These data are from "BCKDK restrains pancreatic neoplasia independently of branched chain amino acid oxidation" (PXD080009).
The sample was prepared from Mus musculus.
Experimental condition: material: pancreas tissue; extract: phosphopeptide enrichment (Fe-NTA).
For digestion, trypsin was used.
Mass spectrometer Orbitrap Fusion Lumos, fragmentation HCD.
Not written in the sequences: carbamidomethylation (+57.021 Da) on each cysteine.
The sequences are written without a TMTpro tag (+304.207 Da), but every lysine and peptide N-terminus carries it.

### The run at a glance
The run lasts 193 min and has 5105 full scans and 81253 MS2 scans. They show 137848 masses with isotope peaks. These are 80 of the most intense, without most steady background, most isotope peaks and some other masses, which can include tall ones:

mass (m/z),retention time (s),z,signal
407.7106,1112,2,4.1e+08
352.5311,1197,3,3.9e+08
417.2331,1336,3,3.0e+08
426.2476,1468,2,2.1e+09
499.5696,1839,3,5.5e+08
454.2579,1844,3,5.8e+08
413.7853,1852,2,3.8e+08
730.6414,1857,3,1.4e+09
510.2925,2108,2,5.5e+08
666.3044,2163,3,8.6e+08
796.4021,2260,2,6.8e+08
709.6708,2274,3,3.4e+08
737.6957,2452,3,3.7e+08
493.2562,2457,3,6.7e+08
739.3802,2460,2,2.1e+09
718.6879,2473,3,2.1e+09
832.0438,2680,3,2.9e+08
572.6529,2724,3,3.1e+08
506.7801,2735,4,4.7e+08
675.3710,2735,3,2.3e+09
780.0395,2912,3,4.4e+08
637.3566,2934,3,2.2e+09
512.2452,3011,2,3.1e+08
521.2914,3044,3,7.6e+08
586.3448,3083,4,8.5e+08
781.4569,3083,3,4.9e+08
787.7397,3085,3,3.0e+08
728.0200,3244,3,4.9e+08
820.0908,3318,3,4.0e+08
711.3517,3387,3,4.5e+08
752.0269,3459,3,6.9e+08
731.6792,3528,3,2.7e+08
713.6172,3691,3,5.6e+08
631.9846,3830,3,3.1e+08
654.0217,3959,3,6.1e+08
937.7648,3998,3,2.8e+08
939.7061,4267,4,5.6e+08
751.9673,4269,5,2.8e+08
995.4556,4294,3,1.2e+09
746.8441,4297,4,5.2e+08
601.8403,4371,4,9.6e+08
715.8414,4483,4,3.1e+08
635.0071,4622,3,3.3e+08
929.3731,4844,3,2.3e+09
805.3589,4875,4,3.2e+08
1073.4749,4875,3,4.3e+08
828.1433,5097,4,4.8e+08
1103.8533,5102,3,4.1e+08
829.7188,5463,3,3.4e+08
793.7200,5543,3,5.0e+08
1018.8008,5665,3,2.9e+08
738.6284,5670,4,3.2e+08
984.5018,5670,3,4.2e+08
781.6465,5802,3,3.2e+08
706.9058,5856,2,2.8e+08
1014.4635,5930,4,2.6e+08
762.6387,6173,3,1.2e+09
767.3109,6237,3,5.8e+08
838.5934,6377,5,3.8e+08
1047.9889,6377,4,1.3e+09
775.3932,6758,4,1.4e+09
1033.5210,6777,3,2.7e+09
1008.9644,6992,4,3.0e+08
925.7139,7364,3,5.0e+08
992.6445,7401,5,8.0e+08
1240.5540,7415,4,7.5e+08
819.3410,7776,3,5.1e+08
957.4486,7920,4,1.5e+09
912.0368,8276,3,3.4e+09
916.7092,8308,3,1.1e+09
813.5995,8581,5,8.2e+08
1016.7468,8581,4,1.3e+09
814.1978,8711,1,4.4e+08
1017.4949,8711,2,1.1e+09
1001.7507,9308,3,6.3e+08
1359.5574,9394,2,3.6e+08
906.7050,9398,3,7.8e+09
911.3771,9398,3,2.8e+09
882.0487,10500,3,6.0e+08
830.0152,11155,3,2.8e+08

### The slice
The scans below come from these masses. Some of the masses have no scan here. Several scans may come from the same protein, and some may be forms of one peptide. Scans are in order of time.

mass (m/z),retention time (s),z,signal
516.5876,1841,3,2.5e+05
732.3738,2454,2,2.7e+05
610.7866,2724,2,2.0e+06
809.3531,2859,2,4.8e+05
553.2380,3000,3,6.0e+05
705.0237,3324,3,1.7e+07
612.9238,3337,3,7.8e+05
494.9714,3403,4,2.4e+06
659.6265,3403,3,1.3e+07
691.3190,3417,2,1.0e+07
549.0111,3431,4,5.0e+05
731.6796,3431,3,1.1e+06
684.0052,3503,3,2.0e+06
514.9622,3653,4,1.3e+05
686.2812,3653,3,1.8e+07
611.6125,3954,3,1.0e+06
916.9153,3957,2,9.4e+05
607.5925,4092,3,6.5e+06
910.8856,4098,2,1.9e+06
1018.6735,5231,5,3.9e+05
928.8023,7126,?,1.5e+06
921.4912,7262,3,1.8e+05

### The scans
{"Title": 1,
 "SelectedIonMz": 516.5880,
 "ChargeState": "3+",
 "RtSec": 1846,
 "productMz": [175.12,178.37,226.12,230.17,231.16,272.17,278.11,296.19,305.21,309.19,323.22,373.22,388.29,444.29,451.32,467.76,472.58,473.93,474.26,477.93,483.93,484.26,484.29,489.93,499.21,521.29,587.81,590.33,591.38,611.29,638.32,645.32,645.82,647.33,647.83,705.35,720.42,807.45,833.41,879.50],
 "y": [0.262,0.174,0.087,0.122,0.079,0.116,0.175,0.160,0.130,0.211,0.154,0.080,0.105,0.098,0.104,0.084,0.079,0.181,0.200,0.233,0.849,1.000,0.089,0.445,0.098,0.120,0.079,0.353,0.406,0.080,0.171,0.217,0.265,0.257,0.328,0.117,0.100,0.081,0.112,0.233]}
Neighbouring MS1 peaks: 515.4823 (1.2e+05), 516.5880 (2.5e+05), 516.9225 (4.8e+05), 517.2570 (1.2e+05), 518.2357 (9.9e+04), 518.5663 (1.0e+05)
Suggested sequence: RSS[Phospho]QDSLNTR
Estimated confidence: 55%
Close rivals: RS[Phospho]SQDSLNTR (45%)
Same sequence; the site is what is uncertain.
Source protein: E3 ubiquitin-protein ligase MARCHF7 (Marchf7, Q9WV66)
Assignments, assuming the first: 175.12 is y1; 590.33 is y5; 705.35 is y6; 833.41 is y7; 231.16 is b1^2; 309.19 is b3-98^2; 373.22 is b4-98^2; 587.81 is b8-98^2; 483.93 is prec-98^3; 305.21 is whole tag; 484.26 is prec-98^3 iso1

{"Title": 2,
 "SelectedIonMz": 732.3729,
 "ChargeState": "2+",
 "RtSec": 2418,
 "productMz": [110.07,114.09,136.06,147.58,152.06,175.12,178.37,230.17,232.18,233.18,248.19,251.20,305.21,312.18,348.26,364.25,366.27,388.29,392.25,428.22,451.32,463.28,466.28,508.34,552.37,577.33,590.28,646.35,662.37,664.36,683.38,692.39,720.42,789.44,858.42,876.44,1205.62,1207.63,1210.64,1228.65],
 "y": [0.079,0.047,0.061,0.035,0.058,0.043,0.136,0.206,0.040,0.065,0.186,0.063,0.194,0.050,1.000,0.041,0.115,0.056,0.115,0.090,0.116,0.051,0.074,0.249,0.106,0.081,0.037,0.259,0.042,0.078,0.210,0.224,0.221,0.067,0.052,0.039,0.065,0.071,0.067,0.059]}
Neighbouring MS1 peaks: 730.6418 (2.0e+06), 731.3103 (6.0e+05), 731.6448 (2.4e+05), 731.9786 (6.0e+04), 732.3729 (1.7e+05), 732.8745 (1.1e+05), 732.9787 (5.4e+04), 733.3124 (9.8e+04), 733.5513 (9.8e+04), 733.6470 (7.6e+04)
Suggested sequence: SANS[Phospho]PDGK
Estimated confidence: 99%
Source protein: Elongation factor 2 (Eef2, P58252)
Assignments: 451.32 is y1; 508.34 is y2; 720.42 is y4; 392.25 is b1; 463.28 is b2; 577.33 is b3; 789.44 is y5-98; 646.35 is b4-98; 858.42 is b6-98; 364.25 is a1; 683.38 is prec-98^2; 305.21 is whole tag

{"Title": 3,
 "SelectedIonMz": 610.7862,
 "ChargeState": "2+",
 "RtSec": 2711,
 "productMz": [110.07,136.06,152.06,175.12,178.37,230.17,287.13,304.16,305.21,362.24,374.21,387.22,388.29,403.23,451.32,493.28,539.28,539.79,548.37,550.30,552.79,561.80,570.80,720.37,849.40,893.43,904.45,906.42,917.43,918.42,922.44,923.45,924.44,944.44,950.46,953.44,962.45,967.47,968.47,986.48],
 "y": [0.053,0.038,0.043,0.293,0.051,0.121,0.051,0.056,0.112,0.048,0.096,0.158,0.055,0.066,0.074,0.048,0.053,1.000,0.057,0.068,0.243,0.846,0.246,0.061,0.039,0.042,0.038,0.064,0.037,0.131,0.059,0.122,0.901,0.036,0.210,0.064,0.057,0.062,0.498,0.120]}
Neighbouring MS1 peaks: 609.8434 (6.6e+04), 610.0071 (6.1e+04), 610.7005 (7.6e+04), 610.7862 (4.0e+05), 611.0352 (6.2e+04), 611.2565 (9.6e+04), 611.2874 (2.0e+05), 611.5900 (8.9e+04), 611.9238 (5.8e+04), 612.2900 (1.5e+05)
Suggested sequence: GMGTS[Phospho]VER
Estimated confidence: 55%
Close rivals: GMGT[Phospho]SVER (25%); something else (20%)
Same sequence; the site is what is uncertain.
Source protein: Pyruvate dehydrogenase E1 component subunit alpha, somatic form, mitochondrial (Pdha1, P35486)
Assignments, assuming the first: 175.12 is y1; 304.16 is y2; 403.23 is y3; 362.24 is b1; 493.28 is b2; 550.30 is b3; 287.13 is y2-17; 720.37 is b5-98; 561.80 is prec-98^2; 305.21 is whole tag

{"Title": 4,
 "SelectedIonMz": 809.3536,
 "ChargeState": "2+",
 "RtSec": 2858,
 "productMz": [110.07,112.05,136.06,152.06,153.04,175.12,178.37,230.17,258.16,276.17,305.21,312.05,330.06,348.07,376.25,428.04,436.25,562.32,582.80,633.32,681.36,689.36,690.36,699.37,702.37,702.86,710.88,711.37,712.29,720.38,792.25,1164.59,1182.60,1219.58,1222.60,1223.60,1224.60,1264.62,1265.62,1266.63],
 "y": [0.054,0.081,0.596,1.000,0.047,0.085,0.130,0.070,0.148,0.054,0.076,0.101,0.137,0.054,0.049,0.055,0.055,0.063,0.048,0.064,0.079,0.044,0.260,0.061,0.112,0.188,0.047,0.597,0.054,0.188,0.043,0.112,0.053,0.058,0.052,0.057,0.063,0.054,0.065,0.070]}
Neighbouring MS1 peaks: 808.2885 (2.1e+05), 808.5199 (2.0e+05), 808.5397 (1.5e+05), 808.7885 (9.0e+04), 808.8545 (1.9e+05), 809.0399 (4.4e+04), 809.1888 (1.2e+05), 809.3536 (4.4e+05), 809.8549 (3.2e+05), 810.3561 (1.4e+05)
Suggested sequence: AGETRFT[Phospho]DT[Phospho]R
Estimated confidence: 45%
Close rivals: AGET[Phospho]RFTDT[Phospho]R (45%)
Same sequence; the site is what is uncertain.
Source protein: Elongation factor 2 (Eef2, P58252)
Assignments, assuming the first: 175.12 is y1; 376.25 is b1; 562.32 is b3; 258.16 is y2-98; 1164.59 is b8-98; 582.80 is b8-98^2; 305.21 is whole tag

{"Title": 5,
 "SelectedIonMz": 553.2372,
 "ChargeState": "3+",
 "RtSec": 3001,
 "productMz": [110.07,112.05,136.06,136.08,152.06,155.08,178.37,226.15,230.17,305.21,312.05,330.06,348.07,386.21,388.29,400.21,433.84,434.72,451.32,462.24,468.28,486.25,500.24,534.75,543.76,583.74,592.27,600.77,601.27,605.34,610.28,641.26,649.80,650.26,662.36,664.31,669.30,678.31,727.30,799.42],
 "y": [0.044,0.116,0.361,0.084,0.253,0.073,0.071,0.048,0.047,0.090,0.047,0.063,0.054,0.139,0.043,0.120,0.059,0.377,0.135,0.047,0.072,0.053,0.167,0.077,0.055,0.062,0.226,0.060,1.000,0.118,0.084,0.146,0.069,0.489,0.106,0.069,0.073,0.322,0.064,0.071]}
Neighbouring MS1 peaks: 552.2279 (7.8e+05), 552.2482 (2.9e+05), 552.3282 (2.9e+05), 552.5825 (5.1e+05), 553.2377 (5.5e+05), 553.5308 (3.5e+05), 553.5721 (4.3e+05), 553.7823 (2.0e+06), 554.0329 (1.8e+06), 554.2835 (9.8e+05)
Suggested sequence: YHGHS[Phospho]MSDPGVS
Estimated confidence: 98%
Source protein: Pyruvate dehydrogenase E1 component subunit alpha, somatic form, mitochondrial (Pdha1, P35486)
Assignments: 468.28 is b1; 605.34 is b2; 662.36 is b3; 799.42 is b4; 400.21 is b4^2; 650.26 is b8^2; 727.30 is b10^2; 434.72 is b5-98^2; 500.24 is b6-98^2; 543.76 is b7-98^2; 583.74 is b7-18^2; 601.27 is b8-98^2; 641.26 is b8-18^2; 649.80 is b9-98^2; 678.31 is b10-98^2; 155.08 is internal PG; 110.07 is imm H; 136.08 is imm Y; 305.21 is whole tag

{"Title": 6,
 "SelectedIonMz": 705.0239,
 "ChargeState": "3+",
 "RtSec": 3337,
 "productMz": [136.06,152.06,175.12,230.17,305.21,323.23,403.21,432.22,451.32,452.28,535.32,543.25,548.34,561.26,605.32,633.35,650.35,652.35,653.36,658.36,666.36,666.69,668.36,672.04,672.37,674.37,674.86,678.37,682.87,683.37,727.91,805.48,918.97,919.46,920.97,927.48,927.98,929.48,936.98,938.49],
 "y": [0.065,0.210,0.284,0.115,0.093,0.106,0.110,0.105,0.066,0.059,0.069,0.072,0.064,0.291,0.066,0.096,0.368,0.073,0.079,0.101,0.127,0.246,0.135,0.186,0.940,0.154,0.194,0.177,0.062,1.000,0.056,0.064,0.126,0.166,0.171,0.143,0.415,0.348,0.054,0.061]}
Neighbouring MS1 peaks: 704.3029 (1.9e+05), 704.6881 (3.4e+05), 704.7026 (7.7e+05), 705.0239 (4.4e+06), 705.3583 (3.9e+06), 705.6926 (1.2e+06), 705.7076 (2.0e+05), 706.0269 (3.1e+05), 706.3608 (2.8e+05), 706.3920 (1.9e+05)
Suggested sequence: FT[Phospho]DTRKDEQER
Estimated confidence: 50%
Close rivals: FTDT[Phospho]RKDEQER (50%)
Same sequence; the site is what is uncertain.
Source protein: Elongation factor 2 (Eef2, P58252)
Assignments, assuming the first: 175.12 is y1; 432.22 is y3; 561.26 is y4; 683.37 is y8^2; 452.28 is b1; 543.25 is y4-18; 674.37 is y8-18^2; 674.86 is y8-17^2; 535.32 is b2-98; 650.35 is b3-98; 727.91 is b7-98^2; 672.37 is prec-98^3; 548.34 is internal KD; 805.48 is internal DTRK; 305.21 is whole tag

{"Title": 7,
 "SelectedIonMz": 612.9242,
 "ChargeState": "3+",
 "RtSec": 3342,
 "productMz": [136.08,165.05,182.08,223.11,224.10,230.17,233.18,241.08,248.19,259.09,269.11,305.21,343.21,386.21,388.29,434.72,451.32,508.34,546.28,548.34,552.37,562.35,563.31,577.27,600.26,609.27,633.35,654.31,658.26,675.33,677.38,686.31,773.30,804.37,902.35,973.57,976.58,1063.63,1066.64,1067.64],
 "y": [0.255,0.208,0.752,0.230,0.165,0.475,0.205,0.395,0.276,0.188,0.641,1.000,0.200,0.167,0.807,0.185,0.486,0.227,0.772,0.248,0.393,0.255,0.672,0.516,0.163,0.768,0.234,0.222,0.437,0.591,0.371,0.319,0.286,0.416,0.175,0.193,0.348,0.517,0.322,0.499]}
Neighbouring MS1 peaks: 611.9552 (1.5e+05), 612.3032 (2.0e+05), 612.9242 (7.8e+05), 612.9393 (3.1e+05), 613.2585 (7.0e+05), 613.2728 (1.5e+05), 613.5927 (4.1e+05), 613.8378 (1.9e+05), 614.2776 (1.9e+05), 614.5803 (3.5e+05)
Suggested sequence: YHGHS[Phospho]M[Oxidation]SDPGVSY
Estimated confidence: 85%
Close rivals: something else (15%)
Source protein: Pyruvate dehydrogenase E1 component subunit alpha, somatic form, mitochondrial (Pdha1, P35486)
Assignments: 182.08 is y1; 269.11 is y2; 658.26 is b8^2; 434.72 is b5-98^2; 609.27 is b8-98^2; 686.31 is b10-98^2; 136.08 is imm Y; 305.21 is whole tag

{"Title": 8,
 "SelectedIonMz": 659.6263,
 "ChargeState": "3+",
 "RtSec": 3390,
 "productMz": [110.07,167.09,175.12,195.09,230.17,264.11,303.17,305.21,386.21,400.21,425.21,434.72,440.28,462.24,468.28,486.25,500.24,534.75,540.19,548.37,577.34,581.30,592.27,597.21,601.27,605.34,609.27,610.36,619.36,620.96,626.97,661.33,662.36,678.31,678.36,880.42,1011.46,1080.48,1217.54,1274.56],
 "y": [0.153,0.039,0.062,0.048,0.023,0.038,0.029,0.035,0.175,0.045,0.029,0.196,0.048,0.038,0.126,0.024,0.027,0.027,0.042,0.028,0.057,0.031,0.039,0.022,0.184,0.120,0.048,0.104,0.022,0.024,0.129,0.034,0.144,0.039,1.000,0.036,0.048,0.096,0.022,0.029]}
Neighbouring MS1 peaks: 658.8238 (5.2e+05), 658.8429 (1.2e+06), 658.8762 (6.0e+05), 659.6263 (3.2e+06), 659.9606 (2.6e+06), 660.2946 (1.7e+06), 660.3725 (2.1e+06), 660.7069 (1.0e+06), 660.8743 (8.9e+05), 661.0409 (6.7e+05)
Relative to scan 5, the neutral mass is about 319.17 Da heavier. The peaks in common include that scan's b1, b2, b3 and b4^2.
Suggested sequence: YHGHS[Phospho]MSDPGVSYR
Estimated confidence: 99%
Source protein: Pyruvate dehydrogenase E1 component subunit alpha, somatic form, mitochondrial (Pdha1, P35486)
Assignments: 175.12 is y1; 425.21 is y3; 581.30 is y5; 678.36 is y6; 880.42 is y8; 1011.46 is y9; 468.28 is b1; 605.34 is b2; 303.17 is b2^2; 662.36 is b3; 400.21 is b4^2; 661.33 is y6-17; 1080.48 is y10-98; 1217.54 is y11-98; 609.27 is y11-98^2; 1274.56 is y12-98; 434.72 is b5-98^2; 500.24 is b6-98^2; 601.27 is b8-98^2; 678.31 is b10-98^2; 440.28 is a1; 577.34 is a2; 626.97 is prec-98^3; 167.09 is internal HG-28; 195.09 is internal HG; 110.07 is imm H; 305.21 is whole tag

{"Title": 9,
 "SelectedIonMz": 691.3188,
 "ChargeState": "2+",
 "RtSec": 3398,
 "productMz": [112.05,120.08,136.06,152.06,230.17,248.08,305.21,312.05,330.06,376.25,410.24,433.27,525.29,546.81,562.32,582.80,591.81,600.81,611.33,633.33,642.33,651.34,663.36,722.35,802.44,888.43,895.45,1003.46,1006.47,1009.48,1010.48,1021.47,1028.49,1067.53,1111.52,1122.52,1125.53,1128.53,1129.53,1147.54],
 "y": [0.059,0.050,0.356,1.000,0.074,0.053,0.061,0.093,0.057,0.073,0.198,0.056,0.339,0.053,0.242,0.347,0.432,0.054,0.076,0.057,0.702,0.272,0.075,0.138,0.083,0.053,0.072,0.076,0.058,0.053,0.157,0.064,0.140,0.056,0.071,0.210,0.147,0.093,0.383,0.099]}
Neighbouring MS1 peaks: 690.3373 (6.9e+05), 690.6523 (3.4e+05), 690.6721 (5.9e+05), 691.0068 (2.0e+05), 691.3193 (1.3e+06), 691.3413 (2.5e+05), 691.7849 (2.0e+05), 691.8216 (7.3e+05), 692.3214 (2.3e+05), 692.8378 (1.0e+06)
Suggested sequence: AGETRFT[Phospho]DT
Estimated confidence: 98%
Source protein: Elongation factor 2 (Eef2, P58252)
Assignments: 376.25 is b1; 433.27 is b2; 562.32 is b3; 663.36 is b4; 410.24 is b5^2; 1147.54 is b7; 722.35 is y6-98; 802.44 is b5-17; 1129.53 is b7-18; 525.29 is b7-98^2; 582.80 is b8-98^2; 642.33 is prec-98^2; 120.08 is imm F; 305.21 is whole tag

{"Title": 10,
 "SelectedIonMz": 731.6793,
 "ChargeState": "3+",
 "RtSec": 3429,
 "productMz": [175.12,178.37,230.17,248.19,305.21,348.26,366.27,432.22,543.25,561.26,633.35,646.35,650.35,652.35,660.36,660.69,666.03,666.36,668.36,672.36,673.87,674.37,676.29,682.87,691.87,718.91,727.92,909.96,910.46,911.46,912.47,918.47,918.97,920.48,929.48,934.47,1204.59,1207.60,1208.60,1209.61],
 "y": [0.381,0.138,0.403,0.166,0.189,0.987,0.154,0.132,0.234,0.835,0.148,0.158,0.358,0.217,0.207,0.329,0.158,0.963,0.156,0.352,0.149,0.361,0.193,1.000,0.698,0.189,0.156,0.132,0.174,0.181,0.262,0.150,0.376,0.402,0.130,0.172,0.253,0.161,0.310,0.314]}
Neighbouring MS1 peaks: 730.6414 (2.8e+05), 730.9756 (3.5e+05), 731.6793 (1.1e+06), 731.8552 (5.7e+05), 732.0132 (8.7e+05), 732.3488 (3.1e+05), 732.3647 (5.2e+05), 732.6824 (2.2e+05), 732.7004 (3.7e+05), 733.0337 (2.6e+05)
Suggested sequence: FT[Phospho]DT[Phospho]RKDEQER
Estimated confidence: 99%
Source protein: Elongation factor 2 (Eef2, P58252)
Assignments: 175.12 is y1; 432.22 is y3; 561.26 is y4; 676.29 is y5; 543.25 is y4-18; 674.37 is y8-98^2; 650.35 is b3-98; 305.21 is whole tag

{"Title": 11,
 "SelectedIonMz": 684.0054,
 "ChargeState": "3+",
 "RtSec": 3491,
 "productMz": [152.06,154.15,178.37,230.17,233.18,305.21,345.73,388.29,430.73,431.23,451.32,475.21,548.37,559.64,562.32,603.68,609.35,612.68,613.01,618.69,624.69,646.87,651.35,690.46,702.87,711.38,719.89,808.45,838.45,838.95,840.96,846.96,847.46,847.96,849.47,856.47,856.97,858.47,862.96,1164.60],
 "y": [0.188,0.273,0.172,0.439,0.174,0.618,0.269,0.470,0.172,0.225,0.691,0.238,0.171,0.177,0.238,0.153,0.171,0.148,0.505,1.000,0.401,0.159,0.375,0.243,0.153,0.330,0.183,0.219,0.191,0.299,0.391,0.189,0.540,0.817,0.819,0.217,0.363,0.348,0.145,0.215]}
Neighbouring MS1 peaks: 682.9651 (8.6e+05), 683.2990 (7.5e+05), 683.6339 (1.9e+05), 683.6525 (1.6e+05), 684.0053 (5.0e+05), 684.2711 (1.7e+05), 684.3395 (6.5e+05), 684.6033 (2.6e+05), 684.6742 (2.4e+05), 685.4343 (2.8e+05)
Suggested sequence: AGET[Phospho]RFTDT[Phospho]RK
Estimated confidence: 65%
Close rivals: AGETRFT[Phospho]DT[Phospho]RK (25%)
Same sequence; the site is what is uncertain.
Source protein: Elongation factor 2 (Eef2, P58252)
Assignments, assuming the first: 451.32 is y1; 562.32 is b3; 690.46 is y3-98; 345.73 is y3-98^2; 1164.60 is b8-98; 651.35 is prec-98^3; 305.21 is whole tag

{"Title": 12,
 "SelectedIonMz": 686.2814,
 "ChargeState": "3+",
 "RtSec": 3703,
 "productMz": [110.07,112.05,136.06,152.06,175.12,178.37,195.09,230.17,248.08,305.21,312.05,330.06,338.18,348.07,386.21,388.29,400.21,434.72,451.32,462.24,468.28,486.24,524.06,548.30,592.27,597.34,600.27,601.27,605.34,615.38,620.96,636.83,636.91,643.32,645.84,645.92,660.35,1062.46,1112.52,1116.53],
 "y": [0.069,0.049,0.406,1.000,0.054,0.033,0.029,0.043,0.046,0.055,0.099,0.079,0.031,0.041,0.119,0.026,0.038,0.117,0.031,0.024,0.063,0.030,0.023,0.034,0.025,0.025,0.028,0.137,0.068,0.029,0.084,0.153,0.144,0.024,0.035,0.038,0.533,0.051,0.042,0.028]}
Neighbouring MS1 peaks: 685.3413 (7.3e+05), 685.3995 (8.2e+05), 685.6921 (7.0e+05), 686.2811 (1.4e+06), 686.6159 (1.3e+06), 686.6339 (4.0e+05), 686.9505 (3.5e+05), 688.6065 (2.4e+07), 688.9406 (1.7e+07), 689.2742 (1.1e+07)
Relative to scan 8, this peptide measures about 79.97 Da heavier. The peaks in common include scan 8's b1, b2, b4^2 and y1.
Suggested sequence: YHGHS[Phospho]MSDPGVS[Phospho]YR
Estimated confidence: 95%
Close rivals: YHGHSMS[Phospho]DPGVS[Phospho]YR (5%)
Same sequence; the site is what is uncertain.
Source protein: Pyruvate dehydrogenase E1 component subunit alpha, somatic form, mitochondrial (Pdha1, P35486)
Assignments, assuming the first: 175.12 is y1; 338.18 is y2; 468.28 is b1; 605.34 is b2; 400.21 is b4^2; 660.35 is y6-98; 434.72 is b5-98^2; 601.27 is b8-98^2; 110.07 is imm H; 305.21 is whole tag

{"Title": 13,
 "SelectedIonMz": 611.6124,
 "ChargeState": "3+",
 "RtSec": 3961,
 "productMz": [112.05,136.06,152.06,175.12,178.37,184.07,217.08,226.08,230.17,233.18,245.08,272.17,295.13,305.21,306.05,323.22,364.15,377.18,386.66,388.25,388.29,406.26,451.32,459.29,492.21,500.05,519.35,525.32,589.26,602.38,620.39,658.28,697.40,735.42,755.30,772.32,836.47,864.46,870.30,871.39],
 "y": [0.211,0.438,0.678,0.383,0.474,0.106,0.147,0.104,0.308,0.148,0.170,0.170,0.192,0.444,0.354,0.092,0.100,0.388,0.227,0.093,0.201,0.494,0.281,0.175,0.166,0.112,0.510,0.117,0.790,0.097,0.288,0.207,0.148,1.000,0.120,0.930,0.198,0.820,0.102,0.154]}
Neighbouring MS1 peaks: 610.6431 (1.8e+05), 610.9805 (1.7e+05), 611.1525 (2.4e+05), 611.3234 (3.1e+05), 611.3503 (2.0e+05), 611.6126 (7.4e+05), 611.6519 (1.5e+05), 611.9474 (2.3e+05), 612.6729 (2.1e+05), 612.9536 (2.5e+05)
Suggested sequence: TLTDEVNS[Phospho]PDSDR
Estimated confidence: 99%
Source protein: SWI/SNF complex subunit SMARCC2 (Smarcc2, Q6PDG5)
Assignments: 175.12 is y1; 377.18 is y3; 492.21 is y4; 589.26 is y5; 295.13 is y5^2; 870.30 is y7; 406.26 is b1; 519.35 is b2; 620.39 is b3; 735.42 is b4; 864.46 is b5; 658.28 is y6-98; 772.32 is y7-98; 386.66 is y7-98^2; 871.39 is y8-98; 602.38 is b3-18; 836.47 is a5; 217.08 is internal TD; 245.08 is internal DE; 305.21 is whole tag

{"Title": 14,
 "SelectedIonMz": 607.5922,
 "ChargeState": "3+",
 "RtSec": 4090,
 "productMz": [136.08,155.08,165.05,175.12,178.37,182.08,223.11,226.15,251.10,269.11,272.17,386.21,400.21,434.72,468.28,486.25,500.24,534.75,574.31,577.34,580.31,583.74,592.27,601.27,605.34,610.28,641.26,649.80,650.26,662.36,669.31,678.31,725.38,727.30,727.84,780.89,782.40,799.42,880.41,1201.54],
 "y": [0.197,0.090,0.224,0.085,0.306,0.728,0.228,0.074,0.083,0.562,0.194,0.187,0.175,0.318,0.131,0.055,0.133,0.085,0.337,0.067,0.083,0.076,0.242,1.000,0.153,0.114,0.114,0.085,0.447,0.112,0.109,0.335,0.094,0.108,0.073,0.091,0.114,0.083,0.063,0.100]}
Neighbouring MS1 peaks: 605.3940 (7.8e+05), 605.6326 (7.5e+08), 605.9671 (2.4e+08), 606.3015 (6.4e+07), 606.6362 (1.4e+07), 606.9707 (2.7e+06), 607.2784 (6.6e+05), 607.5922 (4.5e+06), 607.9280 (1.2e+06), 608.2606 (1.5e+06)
Compared with scan 7, the neutral mass is about 16.00 Da lighter. Shared peaks include scan 7's y1 and y2. Shifted by that mass, divided by the ion's charge: that scan's b8^2 to 650.26.
Suggested sequence: YHGHS[Phospho]MSDPGVSY
Estimated confidence: 99%
Source protein: Pyruvate dehydrogenase E1 component subunit alpha, somatic form, mitochondrial (Pdha1, P35486)
Assignments: 182.08 is y1; 269.11 is y2; 468.28 is b1; 605.34 is b2; 662.36 is b3; 799.42 is b4; 400.21 is b4^2; 650.26 is b8^2; 727.30 is b10^2; 251.10 is y2-18; 434.72 is b5-98^2; 500.24 is b6-98^2; 583.74 is b7-18^2; 1201.54 is b8-98; 601.27 is b8-98^2; 641.26 is b8-18^2; 649.80 is b9-98^2; 678.31 is b10-98^2; 727.84 is b11-98^2; 577.34 is a2; 155.08 is internal PG; 136.08 is imm Y

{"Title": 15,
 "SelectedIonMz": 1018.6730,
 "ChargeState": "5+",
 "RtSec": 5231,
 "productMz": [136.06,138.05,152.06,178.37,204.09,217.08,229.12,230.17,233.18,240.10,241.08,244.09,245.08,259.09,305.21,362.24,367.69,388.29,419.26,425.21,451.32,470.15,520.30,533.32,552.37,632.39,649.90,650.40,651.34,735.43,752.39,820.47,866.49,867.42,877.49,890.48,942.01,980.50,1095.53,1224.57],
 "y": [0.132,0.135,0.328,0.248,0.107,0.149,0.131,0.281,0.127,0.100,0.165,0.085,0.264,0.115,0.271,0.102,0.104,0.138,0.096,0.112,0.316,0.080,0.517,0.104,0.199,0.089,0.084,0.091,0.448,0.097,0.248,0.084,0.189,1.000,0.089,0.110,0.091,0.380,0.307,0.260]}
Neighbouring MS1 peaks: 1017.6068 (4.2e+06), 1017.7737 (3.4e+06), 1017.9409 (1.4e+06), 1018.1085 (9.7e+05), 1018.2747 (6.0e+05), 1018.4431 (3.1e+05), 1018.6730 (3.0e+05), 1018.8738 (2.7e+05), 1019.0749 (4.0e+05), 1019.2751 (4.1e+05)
Suggested sequence: GGTMTDLDEQDDESMETTGKDEDENS[Phospho]TGNKGEQTK
Estimated confidence: 60%
Close rivals: GGTMTDLDEQDDESMETTGKDEDENST[Phospho]GNKGEQTK (35%)
Same sequence; the site is what is uncertain.
Source protein: SWI/SNF complex subunit SMARCC2 (Smarcc2, Q6PDG5)
Assignments, assuming the first: 451.32 is y1; 552.37 is y2; 866.49 is y5; 649.90 is y6^2; 735.43 is y8^2; 362.24 is b1; 419.26 is b2; 520.30 is b3; 651.34 is b4; 752.39 is b5; 867.42 is b6; 980.50 is b7; 1095.53 is b8; 1224.57 is b9; 820.47 is y10-98^2; 877.49 is y11-98^2; 942.01 is y12-98^2; 217.08 is internal TD; 229.12 is internal DL; 244.09 is internal QD; 245.08 is internal DE; 305.21 is whole tag; 650.40 is y6^2 iso1

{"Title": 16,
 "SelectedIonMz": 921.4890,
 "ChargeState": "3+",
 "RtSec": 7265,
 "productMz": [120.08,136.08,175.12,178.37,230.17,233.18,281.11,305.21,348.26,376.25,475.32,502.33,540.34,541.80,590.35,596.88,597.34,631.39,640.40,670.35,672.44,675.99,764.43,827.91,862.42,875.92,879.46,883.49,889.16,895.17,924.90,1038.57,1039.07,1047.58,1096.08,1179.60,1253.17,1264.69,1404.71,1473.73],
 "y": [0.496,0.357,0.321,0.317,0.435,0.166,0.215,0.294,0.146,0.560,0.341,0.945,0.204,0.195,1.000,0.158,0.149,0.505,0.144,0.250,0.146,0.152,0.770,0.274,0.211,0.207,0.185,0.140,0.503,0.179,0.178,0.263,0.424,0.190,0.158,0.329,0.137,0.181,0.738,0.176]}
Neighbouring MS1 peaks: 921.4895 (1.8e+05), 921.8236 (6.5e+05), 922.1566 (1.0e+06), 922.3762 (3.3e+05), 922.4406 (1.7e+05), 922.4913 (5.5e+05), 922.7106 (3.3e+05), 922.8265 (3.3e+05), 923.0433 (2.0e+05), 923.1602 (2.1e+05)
Suggested sequence: AVNGKIS[Phospho]PQSNVDFDLTLR
Estimated confidence: 90%
Source protein: Methyltransferase-like 26 (Mettl26, Q9DCS2)
Assignments: 175.12 is y1; 502.33 is y4; 764.43 is y6; 879.46 is y7; 1179.60 is y10; 1404.71 is y12; 376.25 is b1; 475.32 is b2; 862.42 is y7-17; 1473.73 is y13-98; 1038.57 is y16-98^2; 348.26 is a1; 120.08 is imm F; 305.21 is whole tag; 1039.07 is y16-98^2 iso1

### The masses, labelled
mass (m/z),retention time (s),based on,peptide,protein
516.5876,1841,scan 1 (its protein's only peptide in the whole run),RSS[Phospho]QDSLNTR (site uncertain),Marchf7 (rests on one peptide)
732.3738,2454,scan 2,SANS[Phospho]PDGK,Eef2
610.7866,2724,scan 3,GMGTS[Phospho]VER (site uncertain),Pdha1
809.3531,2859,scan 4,AGETRFT[Phospho]DT[Phospho]R (site uncertain),Eef2
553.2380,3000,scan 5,YHGHS[Phospho]MSDPGVS,Pdha1
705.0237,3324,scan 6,FT[Phospho]DTRKDEQER (site uncertain),Eef2
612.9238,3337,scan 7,YHGHS[Phospho]M[Oxidation]SDPGVSY,Pdha1
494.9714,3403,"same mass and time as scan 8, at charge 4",YHGHS[Phospho]MSDPGVSYR,Pdha1
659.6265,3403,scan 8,YHGHS[Phospho]MSDPGVSYR,Pdha1
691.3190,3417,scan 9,AGETRFT[Phospho]DT,Eef2
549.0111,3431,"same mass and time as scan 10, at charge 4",FT[Phospho]DT[Phospho]RKDEQER,Eef2
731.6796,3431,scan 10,FT[Phospho]DT[Phospho]RKDEQER,Eef2
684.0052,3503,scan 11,AGET[Phospho]RFTDT[Phospho]RK (site uncertain),Eef2
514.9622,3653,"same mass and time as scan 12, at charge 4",YHGHS[Phospho]MSDPGVS[Phospho]YR (site uncertain),Pdha1
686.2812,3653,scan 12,YHGHS[Phospho]MSDPGVS[Phospho]YR (site uncertain),Pdha1
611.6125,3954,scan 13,TLTDEVNS[Phospho]PDSDR,Smarcc2
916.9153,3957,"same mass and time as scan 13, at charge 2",TLTDEVNS[Phospho]PDSDR,Smarcc2
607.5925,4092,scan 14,YHGHS[Phospho]MSDPGVSY,Pdha1
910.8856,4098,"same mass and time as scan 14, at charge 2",YHGHS[Phospho]MSDPGVSY,Pdha1
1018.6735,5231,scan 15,GGTMTDLDEQDDESMETTGKDEDENS[Phospho]TGNKGEQTK (site uncertain),Smarcc2
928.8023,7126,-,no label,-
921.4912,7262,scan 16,AVNGKIS[Phospho]PQSNVDFDLTLR,Mettl26

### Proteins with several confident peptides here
- Scans 2, 4, 6, 9, 10 and 11: 5 peptides of Elongation factor 2 (Eef2, P58252). These scans cover residues 51-66 and 276-283 of its 858 residues.
- Scans 3, 5, 7, 8, 12 and 14: 4 peptides of Pyruvate dehydrogenase E1 component subunit alpha, somatic form, mitochondrial (Pdha1, P35486). These scans cover residues 228-235 and 289-302 of its 390 residues.
- Scans 13 and 15: 2 peptides of SWI/SNF complex subunit SMARCC2 (Smarcc2, Q6PDG5). These scans cover residues 276-288 and 374-408 of its 1213 residues.